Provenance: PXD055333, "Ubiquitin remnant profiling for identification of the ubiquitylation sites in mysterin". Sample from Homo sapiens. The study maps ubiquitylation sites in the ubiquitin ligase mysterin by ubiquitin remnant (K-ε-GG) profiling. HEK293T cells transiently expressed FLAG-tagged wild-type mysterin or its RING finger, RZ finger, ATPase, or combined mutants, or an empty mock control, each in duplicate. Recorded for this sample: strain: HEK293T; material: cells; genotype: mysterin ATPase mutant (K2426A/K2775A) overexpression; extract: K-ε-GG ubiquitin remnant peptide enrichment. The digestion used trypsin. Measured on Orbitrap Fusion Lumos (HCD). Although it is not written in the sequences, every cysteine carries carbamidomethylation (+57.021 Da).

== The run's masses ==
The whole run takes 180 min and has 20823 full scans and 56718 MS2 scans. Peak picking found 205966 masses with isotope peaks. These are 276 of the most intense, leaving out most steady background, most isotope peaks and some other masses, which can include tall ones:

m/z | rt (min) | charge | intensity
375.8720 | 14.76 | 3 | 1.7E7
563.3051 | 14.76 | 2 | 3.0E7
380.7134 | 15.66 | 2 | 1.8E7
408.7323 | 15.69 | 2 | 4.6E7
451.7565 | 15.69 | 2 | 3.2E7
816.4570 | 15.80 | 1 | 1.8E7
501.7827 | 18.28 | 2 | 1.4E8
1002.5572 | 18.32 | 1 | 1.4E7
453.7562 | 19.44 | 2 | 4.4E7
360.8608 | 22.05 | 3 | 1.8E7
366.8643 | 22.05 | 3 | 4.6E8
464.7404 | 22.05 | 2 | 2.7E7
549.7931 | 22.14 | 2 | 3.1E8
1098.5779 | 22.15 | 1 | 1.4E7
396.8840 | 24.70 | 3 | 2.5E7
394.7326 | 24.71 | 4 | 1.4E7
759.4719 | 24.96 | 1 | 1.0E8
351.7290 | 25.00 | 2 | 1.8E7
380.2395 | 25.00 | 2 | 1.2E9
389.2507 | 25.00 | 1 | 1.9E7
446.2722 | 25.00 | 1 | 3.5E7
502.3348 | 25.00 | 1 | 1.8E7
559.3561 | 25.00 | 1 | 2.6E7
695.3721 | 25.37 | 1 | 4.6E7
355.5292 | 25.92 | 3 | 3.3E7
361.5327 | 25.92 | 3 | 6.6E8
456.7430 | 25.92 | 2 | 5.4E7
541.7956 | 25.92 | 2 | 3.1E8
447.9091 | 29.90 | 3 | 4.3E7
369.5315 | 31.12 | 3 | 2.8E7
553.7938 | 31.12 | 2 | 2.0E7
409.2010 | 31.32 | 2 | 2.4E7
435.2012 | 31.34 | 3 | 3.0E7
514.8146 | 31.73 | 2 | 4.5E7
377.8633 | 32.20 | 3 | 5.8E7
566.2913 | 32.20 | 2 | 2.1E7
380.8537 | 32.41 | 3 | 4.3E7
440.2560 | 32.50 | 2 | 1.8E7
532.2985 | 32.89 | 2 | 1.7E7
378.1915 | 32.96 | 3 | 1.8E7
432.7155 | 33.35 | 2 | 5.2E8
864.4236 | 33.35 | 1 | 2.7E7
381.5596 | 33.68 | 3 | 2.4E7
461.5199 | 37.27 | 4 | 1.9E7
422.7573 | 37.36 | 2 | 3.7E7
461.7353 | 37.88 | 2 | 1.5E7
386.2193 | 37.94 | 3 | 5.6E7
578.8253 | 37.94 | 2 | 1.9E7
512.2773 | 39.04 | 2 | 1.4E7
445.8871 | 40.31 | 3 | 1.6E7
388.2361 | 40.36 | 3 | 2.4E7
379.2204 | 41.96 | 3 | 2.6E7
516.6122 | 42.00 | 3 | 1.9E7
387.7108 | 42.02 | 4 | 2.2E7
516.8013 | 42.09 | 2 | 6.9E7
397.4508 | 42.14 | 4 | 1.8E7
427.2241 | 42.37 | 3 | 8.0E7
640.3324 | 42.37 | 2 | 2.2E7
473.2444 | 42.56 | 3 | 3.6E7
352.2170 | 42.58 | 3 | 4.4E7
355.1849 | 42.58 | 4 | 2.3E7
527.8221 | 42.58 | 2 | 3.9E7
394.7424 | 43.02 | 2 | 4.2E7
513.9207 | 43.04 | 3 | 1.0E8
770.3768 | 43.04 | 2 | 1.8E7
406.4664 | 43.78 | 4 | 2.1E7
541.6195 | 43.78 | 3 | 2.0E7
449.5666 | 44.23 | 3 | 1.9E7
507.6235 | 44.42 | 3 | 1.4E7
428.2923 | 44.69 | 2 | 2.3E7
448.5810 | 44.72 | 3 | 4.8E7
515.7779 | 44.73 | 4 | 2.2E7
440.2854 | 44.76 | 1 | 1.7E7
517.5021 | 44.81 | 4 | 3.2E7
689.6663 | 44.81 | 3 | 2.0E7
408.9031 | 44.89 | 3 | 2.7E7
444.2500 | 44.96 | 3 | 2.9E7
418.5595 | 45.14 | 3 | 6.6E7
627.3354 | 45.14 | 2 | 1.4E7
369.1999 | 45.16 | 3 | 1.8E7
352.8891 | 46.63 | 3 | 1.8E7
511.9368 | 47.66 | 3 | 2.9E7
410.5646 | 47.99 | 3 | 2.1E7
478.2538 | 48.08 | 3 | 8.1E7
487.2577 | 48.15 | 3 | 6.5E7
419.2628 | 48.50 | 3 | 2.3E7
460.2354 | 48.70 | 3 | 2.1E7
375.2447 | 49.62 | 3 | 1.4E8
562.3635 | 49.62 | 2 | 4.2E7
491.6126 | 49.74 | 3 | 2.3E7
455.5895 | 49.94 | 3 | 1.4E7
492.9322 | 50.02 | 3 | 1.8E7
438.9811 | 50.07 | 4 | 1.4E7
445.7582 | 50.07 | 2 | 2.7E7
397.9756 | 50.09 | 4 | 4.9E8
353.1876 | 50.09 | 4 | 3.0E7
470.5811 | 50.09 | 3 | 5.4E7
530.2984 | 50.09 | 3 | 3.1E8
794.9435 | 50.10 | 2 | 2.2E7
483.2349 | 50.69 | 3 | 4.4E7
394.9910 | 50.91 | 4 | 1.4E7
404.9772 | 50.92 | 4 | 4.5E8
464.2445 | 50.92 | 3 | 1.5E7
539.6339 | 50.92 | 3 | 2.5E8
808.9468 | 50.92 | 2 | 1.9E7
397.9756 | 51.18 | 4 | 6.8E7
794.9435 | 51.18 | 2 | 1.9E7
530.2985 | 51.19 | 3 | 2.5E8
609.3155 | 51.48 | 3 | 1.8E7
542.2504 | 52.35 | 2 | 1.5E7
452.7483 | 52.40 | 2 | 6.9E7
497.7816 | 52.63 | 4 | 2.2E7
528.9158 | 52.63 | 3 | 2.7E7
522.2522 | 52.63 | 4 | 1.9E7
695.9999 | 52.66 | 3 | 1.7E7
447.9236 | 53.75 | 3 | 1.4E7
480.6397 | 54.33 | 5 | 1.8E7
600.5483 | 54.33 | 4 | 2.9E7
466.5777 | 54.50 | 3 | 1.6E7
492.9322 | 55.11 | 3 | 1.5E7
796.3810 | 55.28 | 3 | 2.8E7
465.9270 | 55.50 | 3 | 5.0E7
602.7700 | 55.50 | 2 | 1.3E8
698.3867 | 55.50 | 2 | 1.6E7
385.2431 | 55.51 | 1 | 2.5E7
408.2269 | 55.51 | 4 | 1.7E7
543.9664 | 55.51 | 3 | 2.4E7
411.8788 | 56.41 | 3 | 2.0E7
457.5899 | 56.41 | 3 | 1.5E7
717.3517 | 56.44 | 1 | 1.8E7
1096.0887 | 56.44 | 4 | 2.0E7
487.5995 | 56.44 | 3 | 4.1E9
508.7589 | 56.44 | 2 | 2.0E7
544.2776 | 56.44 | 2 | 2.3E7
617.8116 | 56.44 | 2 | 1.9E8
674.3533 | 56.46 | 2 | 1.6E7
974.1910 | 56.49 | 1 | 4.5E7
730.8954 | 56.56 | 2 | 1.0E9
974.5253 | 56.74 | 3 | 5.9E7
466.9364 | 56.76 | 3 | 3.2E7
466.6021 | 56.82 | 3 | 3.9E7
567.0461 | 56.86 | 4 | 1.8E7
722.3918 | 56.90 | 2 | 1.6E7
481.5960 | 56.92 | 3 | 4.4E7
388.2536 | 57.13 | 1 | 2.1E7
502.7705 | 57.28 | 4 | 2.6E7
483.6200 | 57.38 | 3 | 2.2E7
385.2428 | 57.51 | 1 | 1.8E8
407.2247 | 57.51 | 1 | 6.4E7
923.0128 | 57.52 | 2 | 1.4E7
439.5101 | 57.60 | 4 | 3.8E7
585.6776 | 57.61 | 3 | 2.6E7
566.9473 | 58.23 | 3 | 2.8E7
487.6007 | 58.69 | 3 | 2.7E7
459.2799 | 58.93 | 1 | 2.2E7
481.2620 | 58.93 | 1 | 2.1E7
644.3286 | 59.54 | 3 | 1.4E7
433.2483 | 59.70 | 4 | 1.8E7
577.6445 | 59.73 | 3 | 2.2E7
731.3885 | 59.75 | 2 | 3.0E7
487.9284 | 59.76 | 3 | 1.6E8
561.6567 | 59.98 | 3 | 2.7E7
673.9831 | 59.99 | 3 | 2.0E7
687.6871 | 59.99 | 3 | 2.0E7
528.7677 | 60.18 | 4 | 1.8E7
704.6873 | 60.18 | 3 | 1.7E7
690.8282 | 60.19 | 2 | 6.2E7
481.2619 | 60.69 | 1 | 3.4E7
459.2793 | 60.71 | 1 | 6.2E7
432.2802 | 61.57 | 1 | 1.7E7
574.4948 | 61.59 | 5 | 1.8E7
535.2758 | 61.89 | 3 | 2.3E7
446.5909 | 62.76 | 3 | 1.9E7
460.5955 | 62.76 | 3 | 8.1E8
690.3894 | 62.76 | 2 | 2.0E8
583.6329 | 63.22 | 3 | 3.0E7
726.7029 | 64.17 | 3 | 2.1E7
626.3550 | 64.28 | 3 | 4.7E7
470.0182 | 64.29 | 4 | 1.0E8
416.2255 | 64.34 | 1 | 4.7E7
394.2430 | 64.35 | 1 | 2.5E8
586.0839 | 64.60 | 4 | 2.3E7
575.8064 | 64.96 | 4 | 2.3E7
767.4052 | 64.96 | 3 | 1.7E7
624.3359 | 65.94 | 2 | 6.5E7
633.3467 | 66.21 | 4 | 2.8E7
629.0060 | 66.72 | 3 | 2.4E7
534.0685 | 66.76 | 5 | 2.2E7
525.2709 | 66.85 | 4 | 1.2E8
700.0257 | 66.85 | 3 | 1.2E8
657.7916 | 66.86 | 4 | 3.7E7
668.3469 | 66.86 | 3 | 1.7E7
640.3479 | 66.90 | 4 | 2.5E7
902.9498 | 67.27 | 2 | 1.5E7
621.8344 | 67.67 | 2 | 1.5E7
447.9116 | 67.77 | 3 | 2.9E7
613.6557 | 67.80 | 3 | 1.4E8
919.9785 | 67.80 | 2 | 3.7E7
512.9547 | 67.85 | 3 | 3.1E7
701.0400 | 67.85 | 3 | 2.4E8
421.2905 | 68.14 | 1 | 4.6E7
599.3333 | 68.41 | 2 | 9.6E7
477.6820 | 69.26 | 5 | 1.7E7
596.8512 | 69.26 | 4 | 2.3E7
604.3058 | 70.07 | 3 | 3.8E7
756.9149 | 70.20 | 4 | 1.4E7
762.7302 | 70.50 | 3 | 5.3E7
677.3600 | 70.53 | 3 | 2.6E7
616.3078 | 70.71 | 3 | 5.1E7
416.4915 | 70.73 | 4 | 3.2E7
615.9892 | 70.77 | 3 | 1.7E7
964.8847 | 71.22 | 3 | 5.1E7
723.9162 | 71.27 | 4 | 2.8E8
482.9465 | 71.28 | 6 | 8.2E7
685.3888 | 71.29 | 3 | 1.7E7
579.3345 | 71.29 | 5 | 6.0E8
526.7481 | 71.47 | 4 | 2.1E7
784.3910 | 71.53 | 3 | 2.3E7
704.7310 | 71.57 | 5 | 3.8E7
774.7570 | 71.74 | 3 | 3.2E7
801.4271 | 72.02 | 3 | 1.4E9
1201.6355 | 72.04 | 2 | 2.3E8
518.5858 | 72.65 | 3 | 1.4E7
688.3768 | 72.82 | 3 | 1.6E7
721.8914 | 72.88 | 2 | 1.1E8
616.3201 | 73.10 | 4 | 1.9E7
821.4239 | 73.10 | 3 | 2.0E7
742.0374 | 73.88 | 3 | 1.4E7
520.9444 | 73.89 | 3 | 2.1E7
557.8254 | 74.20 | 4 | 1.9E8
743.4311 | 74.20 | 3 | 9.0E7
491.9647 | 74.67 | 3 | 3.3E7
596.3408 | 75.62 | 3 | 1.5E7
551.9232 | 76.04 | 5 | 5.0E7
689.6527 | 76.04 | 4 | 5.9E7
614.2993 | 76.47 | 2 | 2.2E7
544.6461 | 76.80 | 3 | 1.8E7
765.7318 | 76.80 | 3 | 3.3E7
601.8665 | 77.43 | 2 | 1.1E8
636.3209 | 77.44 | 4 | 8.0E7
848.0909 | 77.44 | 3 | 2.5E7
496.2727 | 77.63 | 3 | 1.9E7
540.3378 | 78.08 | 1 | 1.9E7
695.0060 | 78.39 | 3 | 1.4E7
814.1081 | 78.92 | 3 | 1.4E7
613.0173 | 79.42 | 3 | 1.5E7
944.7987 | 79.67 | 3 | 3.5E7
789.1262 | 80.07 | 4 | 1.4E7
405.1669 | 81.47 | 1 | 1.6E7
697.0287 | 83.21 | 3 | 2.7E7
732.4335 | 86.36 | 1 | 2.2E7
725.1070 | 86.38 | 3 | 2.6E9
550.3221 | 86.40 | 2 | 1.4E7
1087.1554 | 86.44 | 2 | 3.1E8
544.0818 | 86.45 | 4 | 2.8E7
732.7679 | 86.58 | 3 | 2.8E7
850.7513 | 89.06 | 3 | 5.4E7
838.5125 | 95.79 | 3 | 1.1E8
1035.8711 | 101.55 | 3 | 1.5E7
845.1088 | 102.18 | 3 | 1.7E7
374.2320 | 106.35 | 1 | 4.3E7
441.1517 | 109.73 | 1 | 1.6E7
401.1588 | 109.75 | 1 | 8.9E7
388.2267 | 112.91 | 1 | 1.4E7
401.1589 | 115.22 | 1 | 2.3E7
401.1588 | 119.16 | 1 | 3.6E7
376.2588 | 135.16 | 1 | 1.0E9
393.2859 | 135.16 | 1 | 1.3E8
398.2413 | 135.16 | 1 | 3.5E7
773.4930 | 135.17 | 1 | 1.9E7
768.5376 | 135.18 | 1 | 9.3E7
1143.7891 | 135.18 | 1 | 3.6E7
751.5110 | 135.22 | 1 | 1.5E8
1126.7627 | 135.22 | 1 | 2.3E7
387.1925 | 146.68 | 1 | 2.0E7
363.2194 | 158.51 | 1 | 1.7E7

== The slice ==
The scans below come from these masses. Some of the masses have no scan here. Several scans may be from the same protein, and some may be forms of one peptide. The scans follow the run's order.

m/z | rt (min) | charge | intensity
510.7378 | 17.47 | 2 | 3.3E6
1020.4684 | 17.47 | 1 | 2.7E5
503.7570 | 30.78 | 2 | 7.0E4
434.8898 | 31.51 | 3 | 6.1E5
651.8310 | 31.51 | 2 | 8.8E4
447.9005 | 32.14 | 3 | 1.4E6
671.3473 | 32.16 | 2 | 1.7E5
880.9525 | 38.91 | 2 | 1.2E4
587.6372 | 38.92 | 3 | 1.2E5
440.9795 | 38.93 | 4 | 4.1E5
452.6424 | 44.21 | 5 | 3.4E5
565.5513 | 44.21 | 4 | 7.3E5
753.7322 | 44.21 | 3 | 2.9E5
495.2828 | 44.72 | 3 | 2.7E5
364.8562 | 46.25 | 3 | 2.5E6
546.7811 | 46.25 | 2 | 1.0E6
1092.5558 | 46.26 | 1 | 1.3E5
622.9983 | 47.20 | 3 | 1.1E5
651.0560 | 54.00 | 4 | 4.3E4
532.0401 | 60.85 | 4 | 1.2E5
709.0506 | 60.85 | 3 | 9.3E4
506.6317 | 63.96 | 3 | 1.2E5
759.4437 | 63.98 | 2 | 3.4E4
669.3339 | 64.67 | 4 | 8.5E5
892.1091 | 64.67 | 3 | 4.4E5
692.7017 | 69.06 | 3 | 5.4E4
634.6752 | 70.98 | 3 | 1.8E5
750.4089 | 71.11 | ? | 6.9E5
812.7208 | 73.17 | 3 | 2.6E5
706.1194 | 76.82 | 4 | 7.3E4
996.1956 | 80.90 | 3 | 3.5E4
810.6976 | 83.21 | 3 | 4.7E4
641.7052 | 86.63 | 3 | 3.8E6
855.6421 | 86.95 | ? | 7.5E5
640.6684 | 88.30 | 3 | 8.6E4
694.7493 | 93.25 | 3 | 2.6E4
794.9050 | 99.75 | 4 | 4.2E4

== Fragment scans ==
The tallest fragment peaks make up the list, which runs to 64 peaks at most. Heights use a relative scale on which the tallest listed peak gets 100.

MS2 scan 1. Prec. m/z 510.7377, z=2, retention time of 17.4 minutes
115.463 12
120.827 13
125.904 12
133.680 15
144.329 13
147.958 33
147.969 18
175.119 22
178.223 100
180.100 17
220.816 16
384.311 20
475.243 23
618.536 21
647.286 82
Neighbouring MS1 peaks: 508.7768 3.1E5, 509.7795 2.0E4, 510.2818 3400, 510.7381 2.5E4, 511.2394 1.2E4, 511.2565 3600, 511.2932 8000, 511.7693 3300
Assignments: {"y(1)": 175.119, "y(3)": 475.243, "y(5)": 647.286}
Ranked matches:
* MK(gg)GDYHR [95%]

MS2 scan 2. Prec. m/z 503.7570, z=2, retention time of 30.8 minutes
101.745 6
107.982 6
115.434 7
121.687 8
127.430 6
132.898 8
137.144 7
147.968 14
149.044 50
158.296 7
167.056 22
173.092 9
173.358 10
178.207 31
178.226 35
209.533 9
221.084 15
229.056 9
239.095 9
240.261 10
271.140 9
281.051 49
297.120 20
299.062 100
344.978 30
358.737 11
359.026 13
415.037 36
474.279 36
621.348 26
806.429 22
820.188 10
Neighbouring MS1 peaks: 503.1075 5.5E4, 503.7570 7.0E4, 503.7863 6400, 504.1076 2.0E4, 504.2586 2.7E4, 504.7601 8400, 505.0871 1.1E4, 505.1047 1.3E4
Assignments: {"a(2)": 173.092, "b(4)-18": 297.120, "y(3)": 474.279, "y(4)": 621.348, "y(7)": 806.429}
Ranked matches:
* EAGGAFGK(gg)R [90%]

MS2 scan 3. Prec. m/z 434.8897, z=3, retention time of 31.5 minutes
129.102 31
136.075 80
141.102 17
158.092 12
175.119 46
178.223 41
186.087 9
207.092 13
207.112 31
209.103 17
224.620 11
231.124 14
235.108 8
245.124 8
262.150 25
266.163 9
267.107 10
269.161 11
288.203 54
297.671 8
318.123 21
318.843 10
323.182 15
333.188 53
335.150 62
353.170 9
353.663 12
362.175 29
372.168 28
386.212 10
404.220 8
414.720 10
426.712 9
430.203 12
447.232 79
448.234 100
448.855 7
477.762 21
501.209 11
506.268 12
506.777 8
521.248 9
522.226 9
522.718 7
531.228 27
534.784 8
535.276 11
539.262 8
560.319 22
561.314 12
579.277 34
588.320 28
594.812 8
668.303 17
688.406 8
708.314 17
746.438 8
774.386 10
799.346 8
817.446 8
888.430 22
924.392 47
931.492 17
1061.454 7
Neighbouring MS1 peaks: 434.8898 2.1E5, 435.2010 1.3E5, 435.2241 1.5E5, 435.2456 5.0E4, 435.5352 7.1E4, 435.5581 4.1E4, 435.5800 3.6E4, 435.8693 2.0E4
Assignments: {"immonium Y": 136.075, "y(1)-17": 158.092, "y(1)": 175.119, "a(2)": 207.112, "b(2)": 235.108, "y(2)-17": 245.124, "y(2)": 262.150, "y(3)": 333.188, "b(3)": 372.168, "y(4)-17": 430.203, "y(4)": 447.232, "b(4)": 501.209, "y(8)^2": 534.784, "y(5)": 560.319, "y(7)": 931.492}
Ranked matches:
* YAHEK(gg)LNASR [99%]

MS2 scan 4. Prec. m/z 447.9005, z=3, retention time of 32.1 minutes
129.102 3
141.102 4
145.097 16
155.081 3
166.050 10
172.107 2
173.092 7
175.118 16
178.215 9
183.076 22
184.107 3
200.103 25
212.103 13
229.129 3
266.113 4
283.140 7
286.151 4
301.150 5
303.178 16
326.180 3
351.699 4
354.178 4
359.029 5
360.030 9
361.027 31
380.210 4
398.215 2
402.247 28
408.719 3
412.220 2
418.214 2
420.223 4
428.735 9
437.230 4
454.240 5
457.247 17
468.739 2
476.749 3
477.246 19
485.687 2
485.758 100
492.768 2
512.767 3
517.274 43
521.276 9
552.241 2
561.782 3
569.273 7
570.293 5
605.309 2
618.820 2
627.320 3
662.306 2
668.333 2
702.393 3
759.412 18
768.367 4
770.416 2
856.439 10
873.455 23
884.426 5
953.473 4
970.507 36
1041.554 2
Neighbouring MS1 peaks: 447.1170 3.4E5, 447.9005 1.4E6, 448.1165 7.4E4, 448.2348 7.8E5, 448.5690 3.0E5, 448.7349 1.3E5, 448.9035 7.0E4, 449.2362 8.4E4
Assignments: {"TA-28 internal": 145.097, "TA-18 internal": 155.081, "a(2)": 172.107, "TA internal": 173.092, "y(1)": 175.118, "b(2)-17": 183.076, "PN-28 internal": 184.107, "b(2)": 200.103, "PN internal": 212.103, "b(3)-18": 283.140, "y(2)-17": 286.151, "b(3)": 301.150, "y(2)": 303.178, "b(4)-18": 354.178, "y(5)^2": 380.210, "y(3)": 402.247, "y(6)^2": 437.230, "PNK(gg) internal": 454.240, "y(7)-18^2": 476.749, "y(7)-17^2": 477.246, "y(7)^2": 485.758, "y(8)-17^2": 512.767, "y(4)": 517.274, "y(8)^2": 521.276, "PNK(gg)D internal": 569.273, "y(10)-17^2": 627.320, "PNK(gg)DV internal": 668.333, "y(5)": 759.412, "y(6)": 873.455, "y(7)-17": 953.473, "y(7)": 970.507, "y(8)": 1041.554}
Ranked matches:
* AQTAPNK(gg)DVQR [99%]

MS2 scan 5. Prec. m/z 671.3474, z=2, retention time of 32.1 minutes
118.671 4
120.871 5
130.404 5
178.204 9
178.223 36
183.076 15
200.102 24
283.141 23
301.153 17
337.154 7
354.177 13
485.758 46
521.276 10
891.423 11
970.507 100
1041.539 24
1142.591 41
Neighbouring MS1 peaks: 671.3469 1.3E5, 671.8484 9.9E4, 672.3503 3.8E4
Same neutral mass as scan 4, at another charge and at about the same time. Recurring here: scan 4's b(2), b(3), y(7), y(7)^2, y(8) and y(8)^2.
Assignments: {"b(2)-17": 183.076, "b(2)": 200.102, "b(3)-18": 283.141, "b(3)": 301.153, "b(4)-18": 354.177, "y(7)^2": 485.758, "y(8)^2": 521.276, "y(7)": 970.507, "y(8)": 1041.539, "y(9)": 1142.591}
Ranked matches:
* AQTAPNK(gg)DVQR [90%]

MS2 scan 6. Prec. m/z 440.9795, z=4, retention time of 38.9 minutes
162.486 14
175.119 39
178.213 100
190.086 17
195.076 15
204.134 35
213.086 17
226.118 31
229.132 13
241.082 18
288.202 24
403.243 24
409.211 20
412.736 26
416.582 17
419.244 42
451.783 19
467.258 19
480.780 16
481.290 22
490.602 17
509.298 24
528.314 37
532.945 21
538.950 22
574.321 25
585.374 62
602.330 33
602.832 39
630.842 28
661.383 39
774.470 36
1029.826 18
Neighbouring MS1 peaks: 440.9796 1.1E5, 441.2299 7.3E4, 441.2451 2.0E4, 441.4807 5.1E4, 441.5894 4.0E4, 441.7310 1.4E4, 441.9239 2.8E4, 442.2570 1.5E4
Assignments: {"y(1)": 175.119, "b(2)-18": 241.082, "y(2)": 288.202, "y(3)": 419.244, "y(6)^2": 451.783, "y(7)^2": 509.298, "y(9)^2": 602.330, "y(9)^2 13C": 602.832, "y(10)^2": 630.842, "y(4)": 661.383, "y(5)": 774.470}
Ranked matches:
* EENKGGEDKLK(gg)MIR [99%]

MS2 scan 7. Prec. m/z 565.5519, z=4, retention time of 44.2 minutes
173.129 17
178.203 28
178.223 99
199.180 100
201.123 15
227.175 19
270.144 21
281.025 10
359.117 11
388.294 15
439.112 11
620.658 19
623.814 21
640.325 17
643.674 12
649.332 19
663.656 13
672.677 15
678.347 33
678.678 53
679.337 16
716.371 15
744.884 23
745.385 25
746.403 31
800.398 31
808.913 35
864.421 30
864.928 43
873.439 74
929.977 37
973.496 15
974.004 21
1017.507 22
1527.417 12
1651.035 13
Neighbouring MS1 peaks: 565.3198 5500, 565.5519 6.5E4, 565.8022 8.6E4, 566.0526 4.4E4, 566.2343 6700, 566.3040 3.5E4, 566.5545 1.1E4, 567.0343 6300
Assignments: {"IS-28 internal": 173.129, "a(2)": 199.180, "IS internal": 201.123, "b(2)": 227.175, "GGED internal": 359.117, "y(3)": 388.294, "y(11)^2": 623.814, "y(16)^3": 649.332, "y(17)^3": 678.347, "y(17)^3 13C": 678.678, "y(12)^2": 744.884, "y(12)^2 13C": 745.385, "y(7)": 746.403, "y(13)-17^2": 800.398, "y(13)^2": 808.913, "y(14)-18^2": 864.421, "y(14)-17^2": 864.928, "y(14)^2": 873.439, "y(15)^2": 929.977, "y(16)^2": 973.496, "y(16)^2 13C": 974.004}
Ranked matches:
* IISSIEQK(gg)EENKGGEDKLK [95%]

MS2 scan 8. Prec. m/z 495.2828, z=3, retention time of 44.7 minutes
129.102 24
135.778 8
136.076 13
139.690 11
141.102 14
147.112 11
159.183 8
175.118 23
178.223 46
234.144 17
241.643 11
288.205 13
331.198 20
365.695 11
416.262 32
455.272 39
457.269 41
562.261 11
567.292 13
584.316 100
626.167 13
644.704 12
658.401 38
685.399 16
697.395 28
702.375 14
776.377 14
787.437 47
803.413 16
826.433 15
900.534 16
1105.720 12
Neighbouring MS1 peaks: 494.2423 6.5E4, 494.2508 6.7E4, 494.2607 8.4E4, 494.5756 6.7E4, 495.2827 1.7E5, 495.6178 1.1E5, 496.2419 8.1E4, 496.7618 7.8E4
Assignments: {"y(1)": 175.118, "y(2)": 288.205, "y(3)": 416.262, "b(4)": 455.272, "b(5)-17": 567.292, "b(5)": 584.316, "y(4)": 658.401, "b(6)": 697.395, "y(5)": 787.437, "b(7)": 826.433, "y(6)": 900.534}
Ranked matches:
* RINAEIEK(gg)QLR [99%]

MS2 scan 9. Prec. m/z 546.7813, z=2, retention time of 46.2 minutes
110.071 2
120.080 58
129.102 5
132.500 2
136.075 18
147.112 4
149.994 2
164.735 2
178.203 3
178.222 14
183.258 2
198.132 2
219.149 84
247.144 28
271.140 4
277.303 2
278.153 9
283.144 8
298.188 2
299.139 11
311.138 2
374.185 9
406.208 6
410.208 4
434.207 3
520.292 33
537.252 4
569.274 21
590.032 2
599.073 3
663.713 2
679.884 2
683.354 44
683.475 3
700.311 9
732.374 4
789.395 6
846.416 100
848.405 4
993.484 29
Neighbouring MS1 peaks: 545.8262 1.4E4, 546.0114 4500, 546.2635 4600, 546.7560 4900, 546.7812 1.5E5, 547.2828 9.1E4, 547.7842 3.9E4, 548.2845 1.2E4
Assignments: {"immonium F": 120.080, "y(1)-18": 129.102, "immonium Y": 136.075, "y(1)": 147.112, "a(2)": 219.149, "b(2)": 247.144, "y(2)": 278.153, "FY-28 internal": 283.144, "FY internal": 311.138, "K(gg)M internal": 374.185, "YK(gg) internal": 406.208, "b(3)": 410.208, "y(3)": 520.292, "YK(gg)M internal": 537.252, "YYK(gg) internal": 569.274, "y(4)": 683.354, "YYK(gg)M internal": 700.311, "y(5)": 846.416, "y(6)": 993.484}
Ranked matches:
* VFYYK(gg)MK [99%]

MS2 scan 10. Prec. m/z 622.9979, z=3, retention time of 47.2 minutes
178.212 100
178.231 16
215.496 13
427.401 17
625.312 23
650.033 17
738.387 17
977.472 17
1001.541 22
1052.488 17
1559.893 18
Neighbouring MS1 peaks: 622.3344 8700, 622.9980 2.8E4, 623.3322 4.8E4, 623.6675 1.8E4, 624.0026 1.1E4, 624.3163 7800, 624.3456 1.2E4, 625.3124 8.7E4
Assignments: {"b(5)": 625.312, "b(6)": 738.387, "y(8)": 1001.541}
Ranked matches:
* RPDQQLQGEGK(gg)IIDR [60%]
* another sequence or form [40%]

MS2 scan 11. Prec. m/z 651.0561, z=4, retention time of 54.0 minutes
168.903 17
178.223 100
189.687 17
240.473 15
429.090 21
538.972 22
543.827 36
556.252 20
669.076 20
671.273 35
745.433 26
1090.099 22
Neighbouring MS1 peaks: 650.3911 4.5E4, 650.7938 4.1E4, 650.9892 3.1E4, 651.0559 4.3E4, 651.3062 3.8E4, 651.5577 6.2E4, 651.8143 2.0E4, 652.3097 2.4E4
Assignments: {"y(4)": 556.252, "y(5)": 671.273}
Ranked matches:
* GTGARPYTGK(gg)VGAEDADGIDM(ox)AYR [60%]
* another sequence or form [40%]

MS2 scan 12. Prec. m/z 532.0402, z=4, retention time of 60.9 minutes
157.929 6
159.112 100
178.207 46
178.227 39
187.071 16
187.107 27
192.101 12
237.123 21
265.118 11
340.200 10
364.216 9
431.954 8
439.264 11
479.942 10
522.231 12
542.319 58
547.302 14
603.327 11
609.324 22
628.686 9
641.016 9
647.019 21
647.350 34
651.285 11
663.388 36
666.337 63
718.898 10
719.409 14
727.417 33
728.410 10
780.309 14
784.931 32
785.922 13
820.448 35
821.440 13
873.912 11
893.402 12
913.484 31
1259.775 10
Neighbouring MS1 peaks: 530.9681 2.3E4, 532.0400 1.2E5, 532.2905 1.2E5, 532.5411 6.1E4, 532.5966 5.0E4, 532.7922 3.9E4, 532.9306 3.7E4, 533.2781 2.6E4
Assignments: {"a(2)": 159.112, "GE internal": 187.071, "b(2)": 187.107, "y(6)^2": 364.216, "y(10)^2": 542.319, "y(14)^3": 547.302, "y(16)^3": 609.324, "y(17)^3": 647.019, "y(17)^3 13C": 647.350, "y(11)^2": 663.388, "y(12)-17^2": 718.898, "y(6)": 727.417, "y(13)^2": 784.931, "y(14)^2": 820.448, "y(16)^2": 913.484}
Ranked matches:
* SVLGEADQK(gg)GSLVAPDRLR [90%]

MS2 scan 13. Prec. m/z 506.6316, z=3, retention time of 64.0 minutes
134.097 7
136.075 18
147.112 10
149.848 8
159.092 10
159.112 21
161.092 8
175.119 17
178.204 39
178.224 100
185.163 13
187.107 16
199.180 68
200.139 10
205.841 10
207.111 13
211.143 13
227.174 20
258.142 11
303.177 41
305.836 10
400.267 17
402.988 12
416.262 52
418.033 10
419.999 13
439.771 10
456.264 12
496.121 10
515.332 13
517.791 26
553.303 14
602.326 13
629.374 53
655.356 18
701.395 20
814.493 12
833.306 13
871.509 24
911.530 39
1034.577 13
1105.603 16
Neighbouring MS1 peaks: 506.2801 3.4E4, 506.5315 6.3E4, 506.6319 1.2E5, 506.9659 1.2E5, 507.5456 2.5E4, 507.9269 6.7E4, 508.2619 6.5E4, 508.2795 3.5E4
Assignments: {"immonium Y": 136.075, "SV-28 internal": 159.112, "y(1)": 175.119, "SV internal": 187.107, "a(2)": 199.180, "b(2)": 227.174, "y(3)": 303.177, "y(4)": 416.262, "y(5)": 515.332, "y(8)^2": 517.791, "y(9)^2": 553.303, "y(6)": 629.374, "y(7)": 871.509, "y(8)": 1034.577, "y(9)": 1105.603}
Ranked matches:
* LLSVAYK(gg)NVIGAR [99%]

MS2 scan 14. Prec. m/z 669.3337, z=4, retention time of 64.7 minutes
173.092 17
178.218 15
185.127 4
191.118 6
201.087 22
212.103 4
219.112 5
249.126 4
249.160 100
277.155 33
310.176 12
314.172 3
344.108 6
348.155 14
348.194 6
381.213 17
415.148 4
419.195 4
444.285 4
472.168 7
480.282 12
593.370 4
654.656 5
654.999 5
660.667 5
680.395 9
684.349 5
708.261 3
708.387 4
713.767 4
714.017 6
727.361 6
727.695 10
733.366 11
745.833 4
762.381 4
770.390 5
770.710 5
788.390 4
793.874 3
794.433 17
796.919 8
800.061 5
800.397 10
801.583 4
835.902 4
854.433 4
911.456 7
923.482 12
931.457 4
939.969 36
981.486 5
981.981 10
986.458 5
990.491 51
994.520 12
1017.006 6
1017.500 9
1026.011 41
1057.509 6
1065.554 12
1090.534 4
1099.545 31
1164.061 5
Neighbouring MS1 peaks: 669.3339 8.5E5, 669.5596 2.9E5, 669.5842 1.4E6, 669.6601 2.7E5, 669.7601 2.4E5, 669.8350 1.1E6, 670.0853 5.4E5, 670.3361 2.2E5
Assignments: {"AT internal": 173.092, "LA internal": 185.127, "FA-28 internal": 191.118, "AE internal": 201.087, "FA internal": 219.112, "a(2)": 249.160, "b(2)": 277.155, "y(2)": 310.176, "LAE internal": 314.172, "AEF internal": 348.155, "b(3)": 348.194, "y(3)": 381.213, "AEFA internal": 419.195, "y(4)": 480.282, "y(5)": 593.370, "y(17)^3": 660.667, "y(6)": 680.395, "y(18)^3": 684.349, "y(19)^3": 733.366, "y(7)": 794.433, "y(13)^2": 796.919, "y(21)^3": 800.061, "y(21)^3 13C": 800.397, "y(14)^2": 854.433, "y(15)^2": 911.456, "y(8)": 923.482, "y(16)-17^2": 931.457, "y(16)^2": 939.969, "y(17)-18^2": 981.486, "y(17)-17^2": 981.981, "y(17)^2": 990.491, "y(9)": 994.520, "y(18)-18^2": 1017.006, "y(18)-17^2": 1017.500, "y(18)^2": 1026.011, "y(10)": 1065.554, "y(19)-18^2": 1090.534, "y(19)^2": 1099.545, "y(20)^2": 1164.061}
Ranked matches:
* YLAEFATGNDRK(gg)EAAENSLVAYK [99%]

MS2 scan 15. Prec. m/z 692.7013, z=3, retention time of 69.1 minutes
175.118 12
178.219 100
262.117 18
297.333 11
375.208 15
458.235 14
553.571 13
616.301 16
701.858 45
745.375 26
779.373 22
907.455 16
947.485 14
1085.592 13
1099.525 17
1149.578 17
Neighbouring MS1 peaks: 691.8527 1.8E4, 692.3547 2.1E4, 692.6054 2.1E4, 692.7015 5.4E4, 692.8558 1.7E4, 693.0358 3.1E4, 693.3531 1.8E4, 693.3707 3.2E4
Assignments: {"y(1)": 175.118, "b(3)": 262.117, "b(4)": 375.208, "y(4)": 458.235, "y(6)": 616.301, "y(12)^2": 701.858, "y(13)^2": 745.375, "y(7)": 779.373, "y(9)": 1149.578}
Ranked matches:
* FGGLVLSPVGK(gg)QYASPADR [99%]

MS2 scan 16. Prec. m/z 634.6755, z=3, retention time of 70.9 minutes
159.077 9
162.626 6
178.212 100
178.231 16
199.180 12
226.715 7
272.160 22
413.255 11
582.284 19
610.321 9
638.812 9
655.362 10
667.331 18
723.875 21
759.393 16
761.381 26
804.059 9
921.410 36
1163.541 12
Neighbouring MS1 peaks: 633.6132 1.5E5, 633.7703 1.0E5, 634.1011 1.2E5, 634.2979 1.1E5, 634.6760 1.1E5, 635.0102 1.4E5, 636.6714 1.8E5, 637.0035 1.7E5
Assignments: {"b(2)": 159.077, "b(3)": 272.160, "y(9)^2": 582.284, "y(10)^2": 638.812, "y(11)^2": 667.331, "y(12)^2": 723.875, "y(13)^2": 759.393, "y(7)": 761.381, "y(8)": 921.410, "y(9)": 1163.541}
Ranked matches:
* SALLALGLK(gg)CGGTLEER [99%]

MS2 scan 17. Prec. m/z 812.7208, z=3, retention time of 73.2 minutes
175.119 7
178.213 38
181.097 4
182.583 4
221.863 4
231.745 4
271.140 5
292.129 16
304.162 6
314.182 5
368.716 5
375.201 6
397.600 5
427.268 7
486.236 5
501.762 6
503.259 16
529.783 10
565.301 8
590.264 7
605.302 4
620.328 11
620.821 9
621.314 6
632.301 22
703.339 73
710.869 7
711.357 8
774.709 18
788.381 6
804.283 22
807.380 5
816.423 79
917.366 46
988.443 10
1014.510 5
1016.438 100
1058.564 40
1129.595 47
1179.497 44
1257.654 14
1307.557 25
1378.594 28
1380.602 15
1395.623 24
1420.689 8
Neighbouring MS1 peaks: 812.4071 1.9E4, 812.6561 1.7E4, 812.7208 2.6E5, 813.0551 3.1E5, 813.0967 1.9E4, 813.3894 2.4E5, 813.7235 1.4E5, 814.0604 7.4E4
Assignments: {"y(1)": 175.119, "YQ internal": 292.129, "y(2)": 304.162, "AK(gg) internal": 314.182, "y(3)": 375.201, "AK(gg)L internal": 427.268, "y(4)-17": 486.236, "y(4)": 503.259, "y(8)^2": 529.783, "y(9)^2": 565.301, "YQAK(gg) internal": 605.302, "y(10)-18^2": 620.328, "y(10)-17^2": 620.821, "y(5)": 632.301, "y(6)": 703.339, "y(11)^2": 710.869, "b(6)": 804.283, "y(7)": 816.423, "b(7)": 917.366, "a(8)": 988.443, "b(8)": 1016.438, "y(8)": 1058.564, "y(9)": 1129.595, "b(9)": 1179.497, "y(10)": 1257.654, "b(10)": 1307.557, "b(11)": 1378.594}
Ranked matches:
* (ac)-MDDREDLVYQAK(gg)LAEQAER [99%]

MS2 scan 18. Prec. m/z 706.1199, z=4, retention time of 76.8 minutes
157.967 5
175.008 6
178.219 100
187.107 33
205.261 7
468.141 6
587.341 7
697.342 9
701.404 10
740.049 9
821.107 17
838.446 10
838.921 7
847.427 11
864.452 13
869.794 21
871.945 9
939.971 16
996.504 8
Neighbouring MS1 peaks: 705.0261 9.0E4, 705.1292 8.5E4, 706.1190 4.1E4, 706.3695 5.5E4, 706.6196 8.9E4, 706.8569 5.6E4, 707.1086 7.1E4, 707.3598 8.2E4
Assignments: none
Ranked matches: no peptide assigned

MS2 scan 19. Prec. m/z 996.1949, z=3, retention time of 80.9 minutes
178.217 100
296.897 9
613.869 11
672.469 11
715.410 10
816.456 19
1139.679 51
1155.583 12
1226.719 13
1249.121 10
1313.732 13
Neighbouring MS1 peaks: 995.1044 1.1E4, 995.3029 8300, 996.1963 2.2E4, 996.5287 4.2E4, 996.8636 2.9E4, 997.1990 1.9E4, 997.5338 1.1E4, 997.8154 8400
Assignments: {"y(11)^2": 613.869, "y(6)": 715.410, "y(7)": 816.456, "y(10)": 1139.679, "y(11)": 1226.719, "y(12)": 1313.732}
Ranked matches:
* ILNSQSSK(gg)ETSALEASSPLLTGQILER [60%]
* another sequence or form [40%]

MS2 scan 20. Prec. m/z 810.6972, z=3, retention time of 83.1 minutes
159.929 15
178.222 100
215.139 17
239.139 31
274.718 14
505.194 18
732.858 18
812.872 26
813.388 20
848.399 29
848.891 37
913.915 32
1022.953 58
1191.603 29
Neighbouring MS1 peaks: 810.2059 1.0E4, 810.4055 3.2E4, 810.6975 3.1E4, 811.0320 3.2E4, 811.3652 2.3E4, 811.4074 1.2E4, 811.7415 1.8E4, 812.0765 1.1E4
Assignments: {"b(2)-18": 239.139, "ACCL internal": 505.194, "y(11)^2": 732.858, "y(12)^2": 812.872, "y(13)^2": 848.399, "y(14)^2": 913.915, "y(16)^2": 1022.953, "y(9)": 1191.603}
Ranked matches:
* (ac)-TLESMMACCLSDEVKESK(gg)R [50%]
* (ac)-TLESMMACCLSDEVK(gg)ESKR [40%]
The site of the modification is ambiguous.

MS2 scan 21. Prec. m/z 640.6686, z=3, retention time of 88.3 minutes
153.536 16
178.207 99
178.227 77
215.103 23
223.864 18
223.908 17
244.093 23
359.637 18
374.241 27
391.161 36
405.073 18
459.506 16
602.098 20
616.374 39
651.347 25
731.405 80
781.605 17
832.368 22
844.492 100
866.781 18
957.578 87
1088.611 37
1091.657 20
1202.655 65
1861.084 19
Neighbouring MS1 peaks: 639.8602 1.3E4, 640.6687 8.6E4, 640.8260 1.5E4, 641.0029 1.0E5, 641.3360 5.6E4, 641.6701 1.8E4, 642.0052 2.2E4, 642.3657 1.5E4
Assignments: {"b(2)": 215.103, "NE internal": 244.093, "y(4)": 374.241, "NEF internal": 391.161, "y(5)": 616.374, "y(6)": 731.405, "b(7)": 832.368, "y(7)": 844.492, "y(8)": 957.578, "y(9)": 1088.611, "y(10)": 1202.655}
Ranked matches:
* VDNEFLNMLLDK(gg)GAVK [99%]

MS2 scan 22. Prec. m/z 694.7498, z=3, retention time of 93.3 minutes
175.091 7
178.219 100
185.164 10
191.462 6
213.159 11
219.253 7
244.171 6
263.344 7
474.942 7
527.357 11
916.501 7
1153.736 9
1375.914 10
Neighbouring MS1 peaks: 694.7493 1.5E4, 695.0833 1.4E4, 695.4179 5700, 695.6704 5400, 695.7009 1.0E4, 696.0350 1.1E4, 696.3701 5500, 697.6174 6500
Assignments: {"a(2)": 185.164, "b(2)": 213.159, "y(5)": 527.357, "y(10)": 1153.736}
Ranked matches:
* VLLVGADNFTLLGK(gg)PLLGK [55%]
* another sequence or form [45%]

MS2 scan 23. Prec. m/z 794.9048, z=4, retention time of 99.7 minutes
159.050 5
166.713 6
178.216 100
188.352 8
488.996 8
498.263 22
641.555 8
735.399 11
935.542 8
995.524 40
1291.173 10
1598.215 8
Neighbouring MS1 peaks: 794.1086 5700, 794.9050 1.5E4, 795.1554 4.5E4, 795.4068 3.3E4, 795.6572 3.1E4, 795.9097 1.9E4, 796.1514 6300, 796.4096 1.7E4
Assignments: {"y(8)^2": 498.263, "y(6)": 735.399, "y(8)": 995.524}
Ranked matches:
* LVSVLQNK(gg)MSNYDTDLFVPYFEAIQK [60%]
* another sequence or form [40%]

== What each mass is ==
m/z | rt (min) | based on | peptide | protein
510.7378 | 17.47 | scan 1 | MK(gg)GDYHR | YWHAE
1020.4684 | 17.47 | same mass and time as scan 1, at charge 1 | MK(gg)GDYHR | YWHAE
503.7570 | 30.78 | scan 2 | EAGGAFGK(gg)R | ATP5IF1
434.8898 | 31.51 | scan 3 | YAHEK(gg)LNASR | AARS1
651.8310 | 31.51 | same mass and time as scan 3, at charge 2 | YAHEK(gg)LNASR | AARS1
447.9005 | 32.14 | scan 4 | AQTAPNK(gg)DVQR | AARS1
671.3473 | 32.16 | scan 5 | AQTAPNK(gg)DVQR | AARS1
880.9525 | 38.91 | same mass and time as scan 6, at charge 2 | EENKGGEDKLK(gg)MIR | YWHAE
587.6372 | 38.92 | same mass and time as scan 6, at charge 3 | EENKGGEDKLK(gg)MIR | YWHAE
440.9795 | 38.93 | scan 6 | EENKGGEDKLK(gg)MIR | YWHAE
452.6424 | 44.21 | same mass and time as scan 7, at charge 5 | IISSIEQK(gg)EENKGGEDKLK | YWHAE
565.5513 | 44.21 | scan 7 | IISSIEQK(gg)EENKGGEDKLK | YWHAE
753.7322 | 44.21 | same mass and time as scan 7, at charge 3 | IISSIEQK(gg)EENKGGEDKLK | YWHAE
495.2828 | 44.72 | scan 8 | RINAEIEK(gg)QLR | GNA11
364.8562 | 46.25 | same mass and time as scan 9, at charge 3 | VFYYK(gg)MK | YWHAE
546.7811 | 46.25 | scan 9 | VFYYK(gg)MK | YWHAE
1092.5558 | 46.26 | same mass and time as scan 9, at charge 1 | VFYYK(gg)MK | YWHAE
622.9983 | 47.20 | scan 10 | RPDQQLQGEGK(gg)IIDR (uncertain) | SERBP1, if the peptide is right
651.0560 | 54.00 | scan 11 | GTGARPYTGK(gg)VGAEDADGIDM(ox)AYR (uncertain) | AARS1, if the peptide is right
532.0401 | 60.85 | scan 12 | SVLGEADQK(gg)GSLVAPDRLR | AARS1
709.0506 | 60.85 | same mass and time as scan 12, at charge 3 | SVLGEADQK(gg)GSLVAPDRLR | AARS1
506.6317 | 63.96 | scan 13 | LLSVAYK(gg)NVIGAR | YWHAE
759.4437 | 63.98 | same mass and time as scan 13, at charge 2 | LLSVAYK(gg)NVIGAR | YWHAE
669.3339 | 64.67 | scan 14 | YLAEFATGNDRK(gg)EAAENSLVAYK | YWHAE
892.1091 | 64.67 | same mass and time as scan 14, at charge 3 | YLAEFATGNDRK(gg)EAAENSLVAYK | YWHAE
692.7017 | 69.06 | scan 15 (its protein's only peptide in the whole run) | FGGLVLSPVGK(gg)QYASPADR | TSR3 (rests on one peptide)
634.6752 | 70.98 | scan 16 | SALLALGLK(gg)CGGTLEER | SF3A3
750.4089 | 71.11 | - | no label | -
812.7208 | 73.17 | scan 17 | (ac)-MDDREDLVYQAK(gg)LAEQAER | YWHAE
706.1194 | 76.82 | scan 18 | no label | -
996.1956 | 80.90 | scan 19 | ILNSQSSK(gg)ETSALEASSPLLTGQILER (uncertain) | COG2, if the peptide is right
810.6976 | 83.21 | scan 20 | (ac)-TLESMMACCLSDEVKESK(gg)R (site uncertain) | GNA11
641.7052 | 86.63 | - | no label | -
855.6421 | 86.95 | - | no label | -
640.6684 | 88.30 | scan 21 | VDNEFLNMLLDK(gg)GAVK | SUGP2
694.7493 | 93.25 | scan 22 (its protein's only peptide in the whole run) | VLLVGADNFTLLGK(gg)PLLGK (uncertain) | MRPL21, if the peptide is right (rests on one peptide)
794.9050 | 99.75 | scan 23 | LVSVLQNK(gg)MSNYDTDLFVPYFEAIQK (uncertain) | AARS1, if the peptide is right

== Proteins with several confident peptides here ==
- Scans 1, 6, 7, 9, 13, 14 and 17: 7 peptides of 14-3-3 protein epsilon (YWHAE, P62258). These scans cover residues 1-19, 44-56, 62-83 and 119-153 of its 255 residues.
- Scans 3, 4, 5 and 12: 3 peptides of Alanine--tRNA ligase, cytoplasmic (AARS1, P49588). These scans cover residues 334-343, 617-635 and 783-793 of its 968 residues. Scans 11 and 23 may belong here too.
- Scans 8 and 20: 2 peptides of Guanine nucleotide-binding protein subunit alpha-11 (GNA11, P29992). These scans cover residues 2-30 of its 359 residues.